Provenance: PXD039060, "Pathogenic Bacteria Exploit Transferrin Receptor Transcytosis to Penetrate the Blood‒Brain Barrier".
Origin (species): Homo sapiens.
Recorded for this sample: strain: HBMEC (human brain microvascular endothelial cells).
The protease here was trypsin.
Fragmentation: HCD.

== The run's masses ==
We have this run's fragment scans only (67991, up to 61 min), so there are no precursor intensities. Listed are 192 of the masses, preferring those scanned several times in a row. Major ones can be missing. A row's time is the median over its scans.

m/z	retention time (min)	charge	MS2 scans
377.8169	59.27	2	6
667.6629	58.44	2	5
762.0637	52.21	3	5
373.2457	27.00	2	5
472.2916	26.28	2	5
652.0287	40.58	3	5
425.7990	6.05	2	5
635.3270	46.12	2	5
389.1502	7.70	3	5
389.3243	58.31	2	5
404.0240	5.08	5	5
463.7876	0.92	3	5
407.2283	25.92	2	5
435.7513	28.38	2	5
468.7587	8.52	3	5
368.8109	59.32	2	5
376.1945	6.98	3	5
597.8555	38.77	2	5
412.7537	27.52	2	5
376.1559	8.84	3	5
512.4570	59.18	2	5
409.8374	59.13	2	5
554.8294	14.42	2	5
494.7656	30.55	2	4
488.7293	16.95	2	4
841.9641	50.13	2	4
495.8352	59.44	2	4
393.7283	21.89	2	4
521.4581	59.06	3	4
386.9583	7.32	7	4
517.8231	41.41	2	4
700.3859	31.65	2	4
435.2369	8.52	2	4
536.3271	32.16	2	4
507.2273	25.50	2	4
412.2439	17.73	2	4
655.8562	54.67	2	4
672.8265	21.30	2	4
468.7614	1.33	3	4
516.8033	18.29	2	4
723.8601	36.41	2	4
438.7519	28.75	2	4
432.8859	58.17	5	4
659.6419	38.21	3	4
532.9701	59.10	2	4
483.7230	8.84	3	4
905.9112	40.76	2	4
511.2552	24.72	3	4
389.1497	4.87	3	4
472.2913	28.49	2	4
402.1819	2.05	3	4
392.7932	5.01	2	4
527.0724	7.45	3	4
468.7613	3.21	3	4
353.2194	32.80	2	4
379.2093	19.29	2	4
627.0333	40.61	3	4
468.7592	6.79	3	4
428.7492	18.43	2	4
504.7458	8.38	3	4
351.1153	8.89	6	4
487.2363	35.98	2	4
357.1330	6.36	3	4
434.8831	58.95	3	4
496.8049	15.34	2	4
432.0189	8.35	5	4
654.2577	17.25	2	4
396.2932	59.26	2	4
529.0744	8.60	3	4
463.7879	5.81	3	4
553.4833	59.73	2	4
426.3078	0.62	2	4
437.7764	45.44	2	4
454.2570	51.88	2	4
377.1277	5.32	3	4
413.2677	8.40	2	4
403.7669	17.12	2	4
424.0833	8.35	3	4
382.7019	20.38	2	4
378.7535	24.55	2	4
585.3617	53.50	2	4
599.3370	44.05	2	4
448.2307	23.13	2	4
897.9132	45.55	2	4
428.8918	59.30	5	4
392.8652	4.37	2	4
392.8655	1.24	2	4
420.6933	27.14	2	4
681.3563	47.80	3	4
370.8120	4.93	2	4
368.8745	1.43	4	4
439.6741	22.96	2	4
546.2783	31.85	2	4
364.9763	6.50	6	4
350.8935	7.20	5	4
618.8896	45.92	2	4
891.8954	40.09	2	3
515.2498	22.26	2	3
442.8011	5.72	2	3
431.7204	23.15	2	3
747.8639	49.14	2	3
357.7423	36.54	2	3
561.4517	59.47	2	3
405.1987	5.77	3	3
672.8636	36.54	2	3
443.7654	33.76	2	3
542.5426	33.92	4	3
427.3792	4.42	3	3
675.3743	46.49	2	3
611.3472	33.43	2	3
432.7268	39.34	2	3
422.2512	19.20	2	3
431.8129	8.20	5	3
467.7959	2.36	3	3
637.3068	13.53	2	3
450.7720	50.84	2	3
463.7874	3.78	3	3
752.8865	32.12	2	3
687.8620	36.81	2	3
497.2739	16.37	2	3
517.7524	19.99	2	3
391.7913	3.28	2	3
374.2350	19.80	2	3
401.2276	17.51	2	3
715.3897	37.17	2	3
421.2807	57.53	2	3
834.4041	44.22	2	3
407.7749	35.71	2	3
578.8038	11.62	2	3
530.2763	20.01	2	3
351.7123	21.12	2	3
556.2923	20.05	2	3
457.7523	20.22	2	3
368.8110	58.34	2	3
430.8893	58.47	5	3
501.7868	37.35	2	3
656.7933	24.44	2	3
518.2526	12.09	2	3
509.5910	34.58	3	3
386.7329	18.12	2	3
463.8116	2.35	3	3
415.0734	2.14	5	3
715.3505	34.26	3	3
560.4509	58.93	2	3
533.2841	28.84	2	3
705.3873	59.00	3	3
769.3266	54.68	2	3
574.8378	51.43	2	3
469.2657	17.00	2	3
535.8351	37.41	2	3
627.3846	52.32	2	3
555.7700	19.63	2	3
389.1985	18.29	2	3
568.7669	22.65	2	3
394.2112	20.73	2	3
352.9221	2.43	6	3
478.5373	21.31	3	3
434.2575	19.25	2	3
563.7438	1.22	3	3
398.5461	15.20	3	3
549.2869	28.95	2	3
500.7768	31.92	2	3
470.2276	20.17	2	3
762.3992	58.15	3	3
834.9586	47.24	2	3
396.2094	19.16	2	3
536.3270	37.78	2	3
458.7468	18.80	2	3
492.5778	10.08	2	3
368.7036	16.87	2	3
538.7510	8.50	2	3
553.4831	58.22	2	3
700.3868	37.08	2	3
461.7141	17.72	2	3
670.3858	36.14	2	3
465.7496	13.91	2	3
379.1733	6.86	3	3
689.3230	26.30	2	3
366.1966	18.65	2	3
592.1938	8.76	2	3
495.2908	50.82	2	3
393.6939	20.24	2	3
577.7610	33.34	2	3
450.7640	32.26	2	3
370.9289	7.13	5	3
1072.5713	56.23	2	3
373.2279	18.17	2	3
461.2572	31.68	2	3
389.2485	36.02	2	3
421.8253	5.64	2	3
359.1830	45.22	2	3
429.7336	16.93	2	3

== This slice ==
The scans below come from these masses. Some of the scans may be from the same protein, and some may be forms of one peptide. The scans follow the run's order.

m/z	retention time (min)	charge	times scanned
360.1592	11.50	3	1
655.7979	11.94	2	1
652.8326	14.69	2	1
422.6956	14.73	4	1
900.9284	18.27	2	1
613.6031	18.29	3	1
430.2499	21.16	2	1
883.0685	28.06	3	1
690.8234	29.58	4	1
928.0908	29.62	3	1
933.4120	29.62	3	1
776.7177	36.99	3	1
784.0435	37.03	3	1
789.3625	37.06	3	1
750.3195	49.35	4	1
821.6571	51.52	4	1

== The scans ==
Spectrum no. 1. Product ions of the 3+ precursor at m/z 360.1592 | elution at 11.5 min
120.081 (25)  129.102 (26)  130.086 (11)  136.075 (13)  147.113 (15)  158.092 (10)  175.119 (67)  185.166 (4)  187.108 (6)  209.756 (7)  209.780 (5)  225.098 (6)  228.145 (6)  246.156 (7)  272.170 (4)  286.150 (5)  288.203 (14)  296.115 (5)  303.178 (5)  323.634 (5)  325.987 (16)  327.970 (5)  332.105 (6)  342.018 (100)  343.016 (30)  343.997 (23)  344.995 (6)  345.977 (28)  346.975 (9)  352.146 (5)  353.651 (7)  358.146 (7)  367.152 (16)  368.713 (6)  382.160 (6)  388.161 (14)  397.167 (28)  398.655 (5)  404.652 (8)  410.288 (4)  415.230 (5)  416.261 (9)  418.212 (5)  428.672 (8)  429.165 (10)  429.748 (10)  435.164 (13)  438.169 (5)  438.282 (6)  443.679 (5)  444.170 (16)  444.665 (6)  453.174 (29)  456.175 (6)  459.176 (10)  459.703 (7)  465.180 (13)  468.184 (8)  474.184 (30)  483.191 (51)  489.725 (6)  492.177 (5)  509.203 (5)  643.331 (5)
Identified fragments:
175.12: y1
303.18: y2
416.26: y3
353.65: y5(2+)
397.17: y6(2+)
483.19: y8(2+)
332.11: b6(2+)
158.09: y1-NH3
286.15: y2-NH3
388.16: y6-H2O(2+)
474.18: y8-H2O(2+)
Leading candidate: LGDSHDLQR plus a calcium ion in place of two protons (+37.947 Da), site not determined
Estimated confidence: highly likely, 90%
Other candidates: none in contention

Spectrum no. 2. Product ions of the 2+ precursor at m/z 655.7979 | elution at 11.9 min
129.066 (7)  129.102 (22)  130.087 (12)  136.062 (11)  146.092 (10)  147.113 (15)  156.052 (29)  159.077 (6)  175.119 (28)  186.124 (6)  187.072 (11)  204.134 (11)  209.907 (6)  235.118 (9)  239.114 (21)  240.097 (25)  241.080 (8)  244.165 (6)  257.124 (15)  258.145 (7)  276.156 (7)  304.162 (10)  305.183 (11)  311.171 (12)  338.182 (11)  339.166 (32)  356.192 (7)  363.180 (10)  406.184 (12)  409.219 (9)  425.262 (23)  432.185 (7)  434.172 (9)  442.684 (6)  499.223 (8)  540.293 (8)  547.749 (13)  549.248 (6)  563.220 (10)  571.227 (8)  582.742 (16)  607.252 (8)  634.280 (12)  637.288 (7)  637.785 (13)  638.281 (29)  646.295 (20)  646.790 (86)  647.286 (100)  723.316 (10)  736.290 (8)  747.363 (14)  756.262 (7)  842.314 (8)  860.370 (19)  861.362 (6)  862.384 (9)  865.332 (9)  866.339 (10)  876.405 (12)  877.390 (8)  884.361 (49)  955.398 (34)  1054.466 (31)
Identified fragments:
147.11: y1
204.13: y2
305.18: y3
884.36: y8
442.68: y8(2+)
955.40: y9
1054.47: y10
257.12: b2
356.19: b3
129.10: y1-H2O
130.09: y1-NH3
186.12: y2-H2O
434.17: y8-NH3(2+)
239.11: b2-H2O
240.10: b2-NH3
338.18: b3-H2O
339.17: b3-NH3
409.22: b4-H2O
646.79: parent-H2O(2+)
647.29: parent-NH3(2+)
159.08: internal TG
Leading candidate: QQVAPTDDETGK with a sodium ion in place of a proton (+21.982 Da) (unlocalised)
Estimated confidence: highly likely, 90%
Other candidates: none in contention

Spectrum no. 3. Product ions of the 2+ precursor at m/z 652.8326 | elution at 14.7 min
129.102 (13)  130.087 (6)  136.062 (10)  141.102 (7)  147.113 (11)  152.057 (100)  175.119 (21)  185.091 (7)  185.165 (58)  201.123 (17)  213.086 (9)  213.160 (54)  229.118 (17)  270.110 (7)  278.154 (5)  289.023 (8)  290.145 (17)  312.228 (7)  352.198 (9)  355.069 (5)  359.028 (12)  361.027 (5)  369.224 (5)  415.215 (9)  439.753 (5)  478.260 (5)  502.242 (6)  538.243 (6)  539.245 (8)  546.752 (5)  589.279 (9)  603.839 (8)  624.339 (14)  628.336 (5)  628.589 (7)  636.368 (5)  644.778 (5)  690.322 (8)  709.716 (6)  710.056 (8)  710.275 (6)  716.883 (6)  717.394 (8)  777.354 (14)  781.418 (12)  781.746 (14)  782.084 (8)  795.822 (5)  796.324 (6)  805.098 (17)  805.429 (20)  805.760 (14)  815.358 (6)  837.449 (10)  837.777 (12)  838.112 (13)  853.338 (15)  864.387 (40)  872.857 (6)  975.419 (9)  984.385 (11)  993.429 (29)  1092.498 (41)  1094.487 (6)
Identified fragments:
147.11: y1
278.15: y2
415.22: y3
502.24: y4
589.28: y5
690.32: y6
777.35: y7
864.39: y8
993.43: y9
1092.50: y10
546.75: y10(2+)
213.16: b2
312.23: b3
129.10: y1-H2O
130.09: y1-NH3
975.42: y9-H2O
538.24: y10-NH3(2+)
185.17: a2
Leading candidate: LVVESSTSSHMK
Estimated confidence: almost certain, 99%
Other candidates: none in contention

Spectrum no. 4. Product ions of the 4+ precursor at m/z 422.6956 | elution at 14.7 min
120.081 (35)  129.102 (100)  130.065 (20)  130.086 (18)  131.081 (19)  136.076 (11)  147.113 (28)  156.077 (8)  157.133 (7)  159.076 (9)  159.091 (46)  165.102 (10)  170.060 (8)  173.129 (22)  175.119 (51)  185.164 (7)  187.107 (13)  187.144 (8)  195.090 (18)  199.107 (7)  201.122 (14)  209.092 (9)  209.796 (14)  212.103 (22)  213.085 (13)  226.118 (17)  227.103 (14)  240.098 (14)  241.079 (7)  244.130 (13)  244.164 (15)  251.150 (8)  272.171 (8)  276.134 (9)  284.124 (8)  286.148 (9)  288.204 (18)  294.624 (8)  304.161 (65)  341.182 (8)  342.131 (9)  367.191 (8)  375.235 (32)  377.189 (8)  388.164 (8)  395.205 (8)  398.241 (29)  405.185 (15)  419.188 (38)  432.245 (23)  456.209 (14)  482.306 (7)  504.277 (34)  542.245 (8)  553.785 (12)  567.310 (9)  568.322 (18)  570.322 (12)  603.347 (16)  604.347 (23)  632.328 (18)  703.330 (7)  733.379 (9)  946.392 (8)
Identified fragments:
175.12: y1
304.16: y2
419.19: y3
946.39: y7
244.13: b2
341.18: b3
456.21: b4
286.15: y2-H2O
294.62: y4-NH3(2+)
226.12: b2-H2O
227.10: b2-NH3
284.12: internal PDA
342.13: internal PED
159.09: imm(W)
Leading candidate: KDPDASKPEDWDER
Estimated confidence: almost certain, 99%
Other candidates: none in contention

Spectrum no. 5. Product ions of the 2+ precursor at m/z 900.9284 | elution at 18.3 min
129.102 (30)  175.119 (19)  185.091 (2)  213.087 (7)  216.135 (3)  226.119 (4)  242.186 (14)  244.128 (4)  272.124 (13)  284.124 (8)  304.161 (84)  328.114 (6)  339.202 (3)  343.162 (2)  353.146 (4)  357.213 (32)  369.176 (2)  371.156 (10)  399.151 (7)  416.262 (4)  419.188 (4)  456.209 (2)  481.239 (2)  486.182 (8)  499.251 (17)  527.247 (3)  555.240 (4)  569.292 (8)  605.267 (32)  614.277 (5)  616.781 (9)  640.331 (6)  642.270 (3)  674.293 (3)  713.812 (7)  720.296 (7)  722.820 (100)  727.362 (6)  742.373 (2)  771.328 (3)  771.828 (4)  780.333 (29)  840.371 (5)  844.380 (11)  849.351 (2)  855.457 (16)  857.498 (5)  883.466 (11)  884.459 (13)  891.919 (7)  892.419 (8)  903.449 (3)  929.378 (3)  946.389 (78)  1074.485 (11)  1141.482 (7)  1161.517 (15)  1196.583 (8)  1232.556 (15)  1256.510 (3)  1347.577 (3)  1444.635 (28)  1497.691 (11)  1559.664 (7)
Relative to scan 4, this peptide measures about 113.09 Da heavier. Shared peaks include scan 4's y1, y2, y3 and y7. Shifted by that mass: scan 4's b2 to 357.21 (b3 here), b4 to 569.29 (b5 here).
Identified fragments:
175.12: y1
304.16: y2
419.19: y3
605.27: y4
720.30: y5
946.39: y7
1074.49: y8
1161.52: y9
1232.56: y10
616.78: y10(2+)
1347.58: y11
674.29: y11(2+)
1444.64: y12
722.82: y12(2+)
1559.66: y13
780.33: y13(2+)
844.38: y14(2+)
242.19: b2
357.21: b3
569.29: b5
640.33: b6
727.36: b7
855.46: b8
1196.58: b11
1497.69: b13
713.81: y12-H2O(2+)
771.33: y13-H2O(2+)
771.83: y13-NH3(2+)
339.20: b3-H2O
891.92: parent-H2O(2+)
185.09: internal DP-CO
213.09: internal DP
216.14: internal SK
244.13: internal KD
284.12: internal PDA
328.11: internal DPD
371.16: internal PDAS
399.15: internal DPDA
456.21: internal KDPD
499.25: internal PDASK
892.42: parent-H2O(2+) 13C
Leading candidate: IKDPDASKPEDWDER
Estimated confidence: almost certain, 99%
Other candidates: none in contention

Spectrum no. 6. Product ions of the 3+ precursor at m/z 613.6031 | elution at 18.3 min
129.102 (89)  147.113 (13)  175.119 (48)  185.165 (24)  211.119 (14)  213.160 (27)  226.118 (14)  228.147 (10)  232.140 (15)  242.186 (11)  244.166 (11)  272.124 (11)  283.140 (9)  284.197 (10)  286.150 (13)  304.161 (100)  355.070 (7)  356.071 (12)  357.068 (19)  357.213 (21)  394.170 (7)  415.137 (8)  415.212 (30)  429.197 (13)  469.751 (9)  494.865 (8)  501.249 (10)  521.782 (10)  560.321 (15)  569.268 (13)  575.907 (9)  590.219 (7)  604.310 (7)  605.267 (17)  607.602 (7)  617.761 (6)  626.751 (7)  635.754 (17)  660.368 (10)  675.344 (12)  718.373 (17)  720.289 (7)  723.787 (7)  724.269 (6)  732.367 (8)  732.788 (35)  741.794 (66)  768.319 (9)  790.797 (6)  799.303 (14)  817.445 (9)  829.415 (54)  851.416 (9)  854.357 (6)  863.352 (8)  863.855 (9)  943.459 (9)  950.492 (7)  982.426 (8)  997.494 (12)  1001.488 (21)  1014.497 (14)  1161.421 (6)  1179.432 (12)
Compared with scan 5, this peptide measures about 37.95 Da heavier. Shared peaks include scan 5's b2, b3, y1, y2, y4 and y5. Moved by the same mass, divided by the ion's charge: scan 5's y12(2+) to 741.79, y13(2+) to 799.30, y14(2+) to 863.35.
Identified fragments:
175.12: y1
304.16: y2
605.27: y4
720.29: y5
741.79: y12(2+)
494.87: y12(3+)
799.30: y13(2+)
863.35: y14(2+)
575.91: y14(3+)
242.19: b2
357.21: b3
617.76: b11(2+)
768.32: b13(2+)
286.15: y2-H2O
732.79: y12-H2O(2+)
790.80: y13-NH3(2+)
854.36: y14-H2O(2+)
590.22: b5-NH3
607.60: parent-H2O(3+)
863.86: y14(2+) 13C
Leading candidate: IKDPDASKPEDWDER, carrying a calcium ion in place of two protons (+37.947 Da) at an undetermined site
Estimated confidence: highly likely, 90%
Other candidates: none in contention

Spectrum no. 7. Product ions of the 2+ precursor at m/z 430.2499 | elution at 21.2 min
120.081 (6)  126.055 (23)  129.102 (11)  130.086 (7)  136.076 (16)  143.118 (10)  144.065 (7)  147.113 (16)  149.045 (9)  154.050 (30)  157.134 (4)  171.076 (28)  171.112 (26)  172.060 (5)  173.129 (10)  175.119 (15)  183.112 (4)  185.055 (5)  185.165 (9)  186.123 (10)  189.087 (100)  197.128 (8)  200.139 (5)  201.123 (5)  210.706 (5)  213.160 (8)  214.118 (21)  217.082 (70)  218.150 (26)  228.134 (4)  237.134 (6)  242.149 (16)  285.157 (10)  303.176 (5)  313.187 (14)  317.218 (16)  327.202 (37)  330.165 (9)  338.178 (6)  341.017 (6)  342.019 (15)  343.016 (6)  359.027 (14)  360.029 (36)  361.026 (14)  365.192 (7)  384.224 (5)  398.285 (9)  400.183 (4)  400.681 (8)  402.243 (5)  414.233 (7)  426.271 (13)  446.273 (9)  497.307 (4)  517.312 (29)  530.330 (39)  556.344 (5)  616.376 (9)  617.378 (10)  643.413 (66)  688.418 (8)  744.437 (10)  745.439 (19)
Identified fragments:
175.12: y1
530.33: y4
643.41: y5
217.08: b2
330.17: b3
189.09: a2
Leading candidate: ESLILER
Estimated confidence: about even, 60%
Other candidates: ISELIER [less likely, 25%]
Another sequence also explains some of the peaks.

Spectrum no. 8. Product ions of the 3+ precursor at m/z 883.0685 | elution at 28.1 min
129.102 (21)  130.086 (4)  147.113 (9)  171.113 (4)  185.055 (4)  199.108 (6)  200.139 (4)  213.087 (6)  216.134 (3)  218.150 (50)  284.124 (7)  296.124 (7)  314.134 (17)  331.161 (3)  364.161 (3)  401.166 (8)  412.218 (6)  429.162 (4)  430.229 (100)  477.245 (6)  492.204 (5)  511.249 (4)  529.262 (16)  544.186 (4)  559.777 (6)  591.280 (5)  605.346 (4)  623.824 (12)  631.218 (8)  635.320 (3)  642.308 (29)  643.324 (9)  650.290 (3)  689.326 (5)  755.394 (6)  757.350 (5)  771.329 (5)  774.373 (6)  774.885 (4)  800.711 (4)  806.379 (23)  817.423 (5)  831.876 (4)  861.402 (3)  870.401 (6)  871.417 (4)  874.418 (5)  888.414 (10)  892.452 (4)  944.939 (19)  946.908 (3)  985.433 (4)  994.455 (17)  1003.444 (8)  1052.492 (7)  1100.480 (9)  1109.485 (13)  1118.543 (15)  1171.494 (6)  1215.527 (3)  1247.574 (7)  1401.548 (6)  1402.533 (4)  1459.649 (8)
Identified fragments:
147.11: y1
218.15: y2
430.23: y4
642.31: y6
755.39: y7
892.45: y8
511.25: y9(2+)
1118.54: y10
559.78: y10(2+)
623.82: y11(2+)
774.37: y13(2+)
944.94: y16(2+)
1052.49: y18(2+)
806.38: y21(3+)
429.16: b4
544.19: b5
631.22: b6
1401.55: b12
946.91: b16(2+)
1003.44: b17(2+)
1109.49: b19(2+)
1215.53: b21(2+)
129.10: y1-H2O
130.09: y1-NH3
200.14: y2-H2O
412.22: y4-H2O
1100.48: b19-H2O(2+)
401.17: a4
171.11: internal PT-CO
199.11: internal PT
213.09: internal DP
216.13: internal SK
284.12: internal PDA
296.12: internal DPT-H2O
314.13: internal DPT
331.16: internal DSK
364.16: internal PEH
477.25: internal PEHI
529.26: internal PTDSK
689.33: internal PEHIPD
771.33: internal PEDWDK
Leading candidate: DDPTDSKPEDWDKPEHIPDPDAK
Estimated confidence: almost certain, 99%
Other candidates: none in contention

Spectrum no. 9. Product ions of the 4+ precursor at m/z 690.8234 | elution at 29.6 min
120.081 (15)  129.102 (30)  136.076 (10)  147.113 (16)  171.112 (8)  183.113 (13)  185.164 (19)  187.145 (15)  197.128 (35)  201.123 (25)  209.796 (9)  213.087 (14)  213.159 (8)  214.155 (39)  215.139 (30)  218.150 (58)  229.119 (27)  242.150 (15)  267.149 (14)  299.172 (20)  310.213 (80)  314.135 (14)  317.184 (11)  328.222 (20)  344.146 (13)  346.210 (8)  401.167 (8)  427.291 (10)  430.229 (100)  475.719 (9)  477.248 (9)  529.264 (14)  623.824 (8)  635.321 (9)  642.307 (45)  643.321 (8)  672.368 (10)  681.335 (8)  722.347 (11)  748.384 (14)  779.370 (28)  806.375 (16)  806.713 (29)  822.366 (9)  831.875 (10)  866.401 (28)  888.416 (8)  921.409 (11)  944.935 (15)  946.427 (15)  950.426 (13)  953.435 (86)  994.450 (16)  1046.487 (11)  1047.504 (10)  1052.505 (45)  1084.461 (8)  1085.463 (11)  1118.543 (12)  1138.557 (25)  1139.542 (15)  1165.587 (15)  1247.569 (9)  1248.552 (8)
Compared with scan 8, the neutral mass is about 113.08 Da heavier. The peaks in common include scan 8's y2, y4, y6, y10, y11(2+), y16(2+), y18(2+) and y21(3+).
Identified fragments:
147.11: y1
218.15: y2
430.23: y4
642.31: y6
1118.54: y10
623.82: y11(2+)
681.34: y12(2+)
831.88: y14(2+)
944.94: y16(2+)
1052.51: y18(2+)
806.38: y21(3+)
229.12: b2
344.15: b3
129.10: y1-H2O
994.45: b17-H2O(2+)
201.12: a2
314.14: internal DPT
401.17: internal PTDS
477.25: internal PEHI
529.26: internal PTDSK
806.71: y21(3+) 13C
Leading candidate: IDDPTDSKPEDWDKPEHIPDPDAK
Estimated confidence: almost certain, 98%
Other candidates: none in contention

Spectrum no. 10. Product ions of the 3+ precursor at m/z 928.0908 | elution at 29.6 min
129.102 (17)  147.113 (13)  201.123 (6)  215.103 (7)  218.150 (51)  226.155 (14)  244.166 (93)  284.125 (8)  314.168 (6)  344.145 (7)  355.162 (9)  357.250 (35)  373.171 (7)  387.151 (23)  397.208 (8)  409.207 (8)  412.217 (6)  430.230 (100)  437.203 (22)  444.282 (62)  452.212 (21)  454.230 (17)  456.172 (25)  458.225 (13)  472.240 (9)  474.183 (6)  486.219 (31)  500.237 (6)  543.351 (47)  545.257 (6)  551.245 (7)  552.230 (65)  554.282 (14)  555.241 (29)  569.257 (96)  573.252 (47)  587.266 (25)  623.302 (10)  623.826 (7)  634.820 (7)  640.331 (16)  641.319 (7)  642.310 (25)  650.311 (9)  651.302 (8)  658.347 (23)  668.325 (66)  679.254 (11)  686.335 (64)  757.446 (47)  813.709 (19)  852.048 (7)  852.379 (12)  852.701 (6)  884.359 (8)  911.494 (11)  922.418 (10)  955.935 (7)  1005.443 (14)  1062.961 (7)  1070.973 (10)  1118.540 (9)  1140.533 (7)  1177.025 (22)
Identified fragments:
147.11: y1
218.15: y2
430.23: y4
545.26: y5
642.31: y6
1118.54: y10
623.83: y11(2+)
955.94: y16(2+)
813.71: y21(3+)
852.05: y22(3+)
344.15: b3
1070.97: b18(2+)
1177.03: b20(2+)
129.10: y1-H2O
412.22: y4-H2O
552.23: b10-NH3(2+)
201.12: a2
922.42: parent-NH3(3+)
284.13: internal PDA
852.38: y22(3+) 13C
Leading candidate: IDDPTDSKPEDWDKPEHIPDPDAK plus a sodium ion in place of a proton (+21.982 Da), site not determined
Estimated confidence: about even, 40%
Other candidates: none in contention

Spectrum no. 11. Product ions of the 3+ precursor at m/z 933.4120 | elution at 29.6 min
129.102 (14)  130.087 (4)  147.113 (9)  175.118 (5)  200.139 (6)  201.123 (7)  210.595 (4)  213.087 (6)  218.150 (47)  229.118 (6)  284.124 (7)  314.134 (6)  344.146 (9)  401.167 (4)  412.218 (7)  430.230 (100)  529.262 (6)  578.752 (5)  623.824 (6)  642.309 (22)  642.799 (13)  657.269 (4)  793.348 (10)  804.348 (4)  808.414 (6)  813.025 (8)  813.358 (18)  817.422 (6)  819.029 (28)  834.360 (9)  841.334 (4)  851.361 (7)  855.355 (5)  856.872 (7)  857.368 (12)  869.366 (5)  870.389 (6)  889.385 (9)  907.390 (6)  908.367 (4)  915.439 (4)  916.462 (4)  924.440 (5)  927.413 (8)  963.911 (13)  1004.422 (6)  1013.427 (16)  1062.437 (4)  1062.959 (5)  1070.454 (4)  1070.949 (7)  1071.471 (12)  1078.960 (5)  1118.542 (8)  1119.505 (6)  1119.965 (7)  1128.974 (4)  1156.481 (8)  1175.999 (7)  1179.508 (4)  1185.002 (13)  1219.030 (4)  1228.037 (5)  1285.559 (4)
Against scan 9, the neutral mass is about 37.95 Da heavier. Shared peaks include that scan's b2, b3, y1, y2, y4 and y6. Moved by the same mass, divided by the ion's charge: scan 9's y10 to 1156.48, y11(2+) to 642.80, y16(2+) to 963.91, y18(2+) to 1071.47, y21(3+) to 819.03.
Identified fragments:
147.11: y1
218.15: y2
430.23: y4
642.31: y6
1156.48: y10
578.75: y10(2+)
642.80: y11(2+)
793.35: y13(2+)
963.91: y16(2+)
1071.47: y18(2+)
1128.97: y19(2+)
1179.51: y20(2+)
1228.04: y21(2+)
819.03: y21(3+)
1285.56: y22(2+)
857.37: y22(3+)
229.12: b2
344.15: b3
657.27: b6
870.39: b15(2+)
1078.96: b18(2+)
1185.00: b20(2+)
129.10: y1-H2O
130.09: y1-NH3
200.14: y2-H2O
412.22: y4-H2O
1062.96: y18-NH3(2+)
1119.97: y19-H2O(2+)
1219.03: y21-H2O(2+)
813.36: b14-NH3(2+)
1013.43: b17-H2O(2+)
1070.45: b18-NH3(2+)
1176.00: b20-H2O(2+)
201.12: a2
927.41: parent-H2O(3+)
213.09: internal DP
284.12: internal PDA
314.13: internal DPT
401.17: internal PTDS
529.26: internal PTDSK
1070.95: b18-NH3(2+) 13C
Leading candidate: IDDPTDSKPEDWDKPEHIPDPDAK and a calcium ion in place of two protons (+37.947 Da), position not fixed by the fragments
Estimated confidence: highly likely, 90%
Other candidates: none in contention

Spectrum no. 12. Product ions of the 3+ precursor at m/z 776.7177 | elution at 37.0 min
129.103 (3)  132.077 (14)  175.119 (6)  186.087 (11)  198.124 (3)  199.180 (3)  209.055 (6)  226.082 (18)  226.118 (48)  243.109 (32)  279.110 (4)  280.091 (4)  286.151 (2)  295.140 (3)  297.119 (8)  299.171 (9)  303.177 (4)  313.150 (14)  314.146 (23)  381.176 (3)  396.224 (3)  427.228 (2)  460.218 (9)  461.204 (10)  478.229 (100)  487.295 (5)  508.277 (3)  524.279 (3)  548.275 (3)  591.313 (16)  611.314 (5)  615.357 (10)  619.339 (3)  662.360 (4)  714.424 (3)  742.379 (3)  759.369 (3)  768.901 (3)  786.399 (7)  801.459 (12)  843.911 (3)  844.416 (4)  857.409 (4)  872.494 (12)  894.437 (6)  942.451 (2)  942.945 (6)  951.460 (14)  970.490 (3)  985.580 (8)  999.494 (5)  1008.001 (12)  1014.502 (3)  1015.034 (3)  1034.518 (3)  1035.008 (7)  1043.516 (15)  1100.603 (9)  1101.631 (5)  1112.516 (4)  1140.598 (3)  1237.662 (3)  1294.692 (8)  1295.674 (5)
Identified fragments:
175.12: y1
303.18: y2
487.30: y4
615.36: y5
714.42: y6
801.46: y7
872.49: y8
985.58: y9
1100.60: y10
1237.66: y11
619.34: y11(2+)
1294.69: y12
786.40: y14(2+)
843.91: y15(2+)
894.44: y16(2+)
951.46: y17(2+)
1008.00: y18(2+)
1043.52: y19(2+)
243.11: b2
314.15: b3
427.23: b4
942.45: y17-H2O(2+)
942.95: y17-NH3(2+)
999.49: y18-NH3(2+)
1034.52: y19-H2O(2+)
1035.01: y19-NH3(2+)
226.08: b2-NH3
297.12: b3-NH3
286.15: a3
299.17: internal ALN
844.42: y15(2+) 13C
Leading candidate: NQALNTDNYGHDLASVQALQR
Estimated confidence: almost certain, 99%
Other candidates: none in contention

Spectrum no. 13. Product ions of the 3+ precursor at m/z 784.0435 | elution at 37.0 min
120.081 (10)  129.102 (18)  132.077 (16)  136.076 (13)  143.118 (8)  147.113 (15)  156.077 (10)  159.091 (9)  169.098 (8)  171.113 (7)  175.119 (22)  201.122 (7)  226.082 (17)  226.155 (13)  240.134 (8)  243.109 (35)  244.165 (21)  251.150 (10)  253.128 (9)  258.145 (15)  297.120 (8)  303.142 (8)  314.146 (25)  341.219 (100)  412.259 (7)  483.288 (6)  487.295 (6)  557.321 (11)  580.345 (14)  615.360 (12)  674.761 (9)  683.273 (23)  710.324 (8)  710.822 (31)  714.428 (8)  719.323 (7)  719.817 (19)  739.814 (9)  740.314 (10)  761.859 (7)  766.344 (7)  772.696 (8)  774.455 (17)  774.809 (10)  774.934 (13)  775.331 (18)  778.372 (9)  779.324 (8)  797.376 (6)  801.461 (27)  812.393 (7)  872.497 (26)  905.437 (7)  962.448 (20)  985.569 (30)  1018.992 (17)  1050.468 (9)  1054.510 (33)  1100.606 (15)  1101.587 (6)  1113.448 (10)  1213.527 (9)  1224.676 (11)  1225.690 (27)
Identified fragments: none made
Leading candidate: unassigned

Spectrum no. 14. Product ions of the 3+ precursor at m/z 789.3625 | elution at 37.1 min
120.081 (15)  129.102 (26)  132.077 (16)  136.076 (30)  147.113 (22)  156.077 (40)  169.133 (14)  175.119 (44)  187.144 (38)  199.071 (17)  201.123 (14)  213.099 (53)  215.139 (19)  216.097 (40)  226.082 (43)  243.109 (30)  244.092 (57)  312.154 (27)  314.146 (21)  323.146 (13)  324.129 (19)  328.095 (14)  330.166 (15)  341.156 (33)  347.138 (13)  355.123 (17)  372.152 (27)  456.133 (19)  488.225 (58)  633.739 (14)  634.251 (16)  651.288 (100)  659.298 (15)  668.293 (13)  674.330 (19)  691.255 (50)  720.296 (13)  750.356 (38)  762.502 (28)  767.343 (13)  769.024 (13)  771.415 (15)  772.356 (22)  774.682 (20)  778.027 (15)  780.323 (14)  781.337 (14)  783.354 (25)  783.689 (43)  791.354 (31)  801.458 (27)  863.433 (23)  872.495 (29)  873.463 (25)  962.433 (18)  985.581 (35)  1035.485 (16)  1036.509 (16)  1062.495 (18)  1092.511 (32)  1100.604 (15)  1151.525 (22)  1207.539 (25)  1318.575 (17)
Identified fragments:
175.12: y1
801.46: y7
872.50: y8
985.58: y9
1100.60: y10
1062.50: y19(2+)
243.11: b2
314.15: b3
633.74: b11(2+)
691.26: b12(2+)
226.08: b2-NH3
783.35: parent-H2O(3+)
783.69: parent-NH3(3+)
136.08: imm(Y)
Leading candidate: NQALNTDNYGHDLASVQALQR plus a calcium ion in place of two protons (+37.947 Da), site not determined
Estimated confidence: about even, 40%
Other candidates: none in contention

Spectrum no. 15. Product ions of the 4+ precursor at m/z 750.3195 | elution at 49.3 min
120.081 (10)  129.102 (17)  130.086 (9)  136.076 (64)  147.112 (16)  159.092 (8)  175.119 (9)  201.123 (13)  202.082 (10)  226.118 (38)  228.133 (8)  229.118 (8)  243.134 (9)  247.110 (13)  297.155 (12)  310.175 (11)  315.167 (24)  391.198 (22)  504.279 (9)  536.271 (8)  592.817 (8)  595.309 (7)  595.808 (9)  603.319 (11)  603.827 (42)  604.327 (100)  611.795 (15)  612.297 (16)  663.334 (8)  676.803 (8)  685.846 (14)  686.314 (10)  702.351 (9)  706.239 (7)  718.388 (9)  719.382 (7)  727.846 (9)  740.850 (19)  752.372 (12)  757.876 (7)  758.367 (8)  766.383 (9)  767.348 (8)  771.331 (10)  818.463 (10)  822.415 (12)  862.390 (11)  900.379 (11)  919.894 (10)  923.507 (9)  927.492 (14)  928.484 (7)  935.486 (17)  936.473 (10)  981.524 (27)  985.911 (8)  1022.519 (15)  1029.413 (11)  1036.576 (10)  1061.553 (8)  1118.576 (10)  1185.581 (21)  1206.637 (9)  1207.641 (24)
Identified fragments:
147.11: y1
310.18: y2
536.27: y4
592.82: y10(2+)
862.39: y14(2+)
919.89: y15(2+)
771.33: b6
900.38: b7
1029.41: b8
129.10: y1-H2O
130.09: y1-NH3
136.08: imm(Y)
159.09: imm(W)
Leading candidate: KPEDWDEEMDGEWEPPVIQNPEYK with a potassium ion in place of a proton (+37.956 Da); the site is not settled
Estimated confidence: about even, 40%
Other candidates: none in contention

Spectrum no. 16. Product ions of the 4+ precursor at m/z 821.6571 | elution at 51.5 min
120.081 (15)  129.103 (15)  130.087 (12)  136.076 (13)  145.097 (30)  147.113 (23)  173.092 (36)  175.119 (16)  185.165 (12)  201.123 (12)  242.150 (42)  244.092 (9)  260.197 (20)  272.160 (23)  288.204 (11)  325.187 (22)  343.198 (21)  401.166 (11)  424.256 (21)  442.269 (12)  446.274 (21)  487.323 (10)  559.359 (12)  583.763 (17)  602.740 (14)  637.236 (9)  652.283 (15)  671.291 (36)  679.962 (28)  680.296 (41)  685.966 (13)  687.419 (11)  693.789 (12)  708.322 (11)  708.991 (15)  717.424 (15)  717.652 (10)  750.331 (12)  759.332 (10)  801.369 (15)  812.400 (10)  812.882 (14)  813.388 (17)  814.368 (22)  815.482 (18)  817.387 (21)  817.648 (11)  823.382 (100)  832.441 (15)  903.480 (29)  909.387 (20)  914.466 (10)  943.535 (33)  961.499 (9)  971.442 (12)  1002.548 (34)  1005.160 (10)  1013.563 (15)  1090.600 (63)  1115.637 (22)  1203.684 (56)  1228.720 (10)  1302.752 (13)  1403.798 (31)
Identified fragments:
147.11: y1
260.20: y2
487.32: y4
832.44: y7
903.48: y8
1002.55: y9
1115.64: y10
1228.72: y11
173.09: b2
272.16: b3
583.76: b10(2+)
909.39: b16(2+)
652.28: b17(3+)
685.97: b18(3+)
129.10: y1-H2O
130.09: y1-NH3
145.10: a2
136.08: imm(Y)
Leading candidate: TAVIDHHNYDISDLGQHTLIVADTENLLK with a calcium ion in place of two protons (+37.947 Da) (unlocalised)
Estimated confidence: highly likely, 90%
Other candidates: none in contention

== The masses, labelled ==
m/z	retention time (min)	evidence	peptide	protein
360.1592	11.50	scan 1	LGDSHDLQR, carrying a calcium ion in place of two protons (+37.947 Da) at an undetermined site	SPTAN1
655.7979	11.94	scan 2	QQVAPTDDETGK with a sodium ion in place of a proton (+21.982 Da) (unlocalised)	SPTAN1
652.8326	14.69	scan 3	LVVESSTSSHMK	RICTOR
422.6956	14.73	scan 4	KDPDASKPEDWDER	CALR
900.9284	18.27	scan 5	IKDPDASKPEDWDER	CALR
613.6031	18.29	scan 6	IKDPDASKPEDWDER plus a calcium ion in place of two protons (+37.947 Da), site not determined	CALR
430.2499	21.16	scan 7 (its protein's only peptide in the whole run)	ESLILER (uncertain)	CCDC144A (or a close relative), if the peptide is right (rests on one peptide)
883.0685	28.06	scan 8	DDPTDSKPEDWDKPEHIPDPDAK	CALR
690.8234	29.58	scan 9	IDDPTDSKPEDWDKPEHIPDPDAK	CALR
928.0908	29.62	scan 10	IDDPTDSKPEDWDKPEHIPDPDAK with a sodium ion in place of a proton (+21.982 Da); the site is not settled (only a guess)	CALR, if the peptide is right
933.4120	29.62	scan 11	IDDPTDSKPEDWDKPEHIPDPDAK with a calcium ion in place of two protons (+37.947 Da) (unlocalised)	CALR
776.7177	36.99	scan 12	NQALNTDNYGHDLASVQALQR	SPTAN1
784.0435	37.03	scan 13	unassigned	-
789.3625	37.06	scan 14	NQALNTDNYGHDLASVQALQR, carrying a calcium ion in place of two protons (+37.947 Da) at an undetermined site (only a guess)	SPTAN1, if the peptide is right
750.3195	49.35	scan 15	KPEDWDEEMDGEWEPPVIQNPEYK with a potassium ion in place of a proton (+37.956 Da) (unlocalised) (only a guess)	CALR, if the peptide is right
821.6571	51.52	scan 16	TAVIDHHNYDISDLGQHTLIVADTENLLK + a calcium ion in place of two protons (+37.947 Da) (site open)	DDOST

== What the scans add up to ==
- Scans 1, 2 and 12: 3 peptides of Spectrin alpha chain, non-erythrocytic 1 (SPTAN1, Q13813). These scans cover residues 958-969, 1253-1273 and 1335-1343 of its 2472 residues. Scan 14 may belong here too.
- Scans 4, 5, 6, 8, 9 and 11: 4 peptides of Calreticulin (CALR, P27797). These scans cover residues 208-222 and 225-248 of its 417 residues. Scans 10 and 15 may belong here too.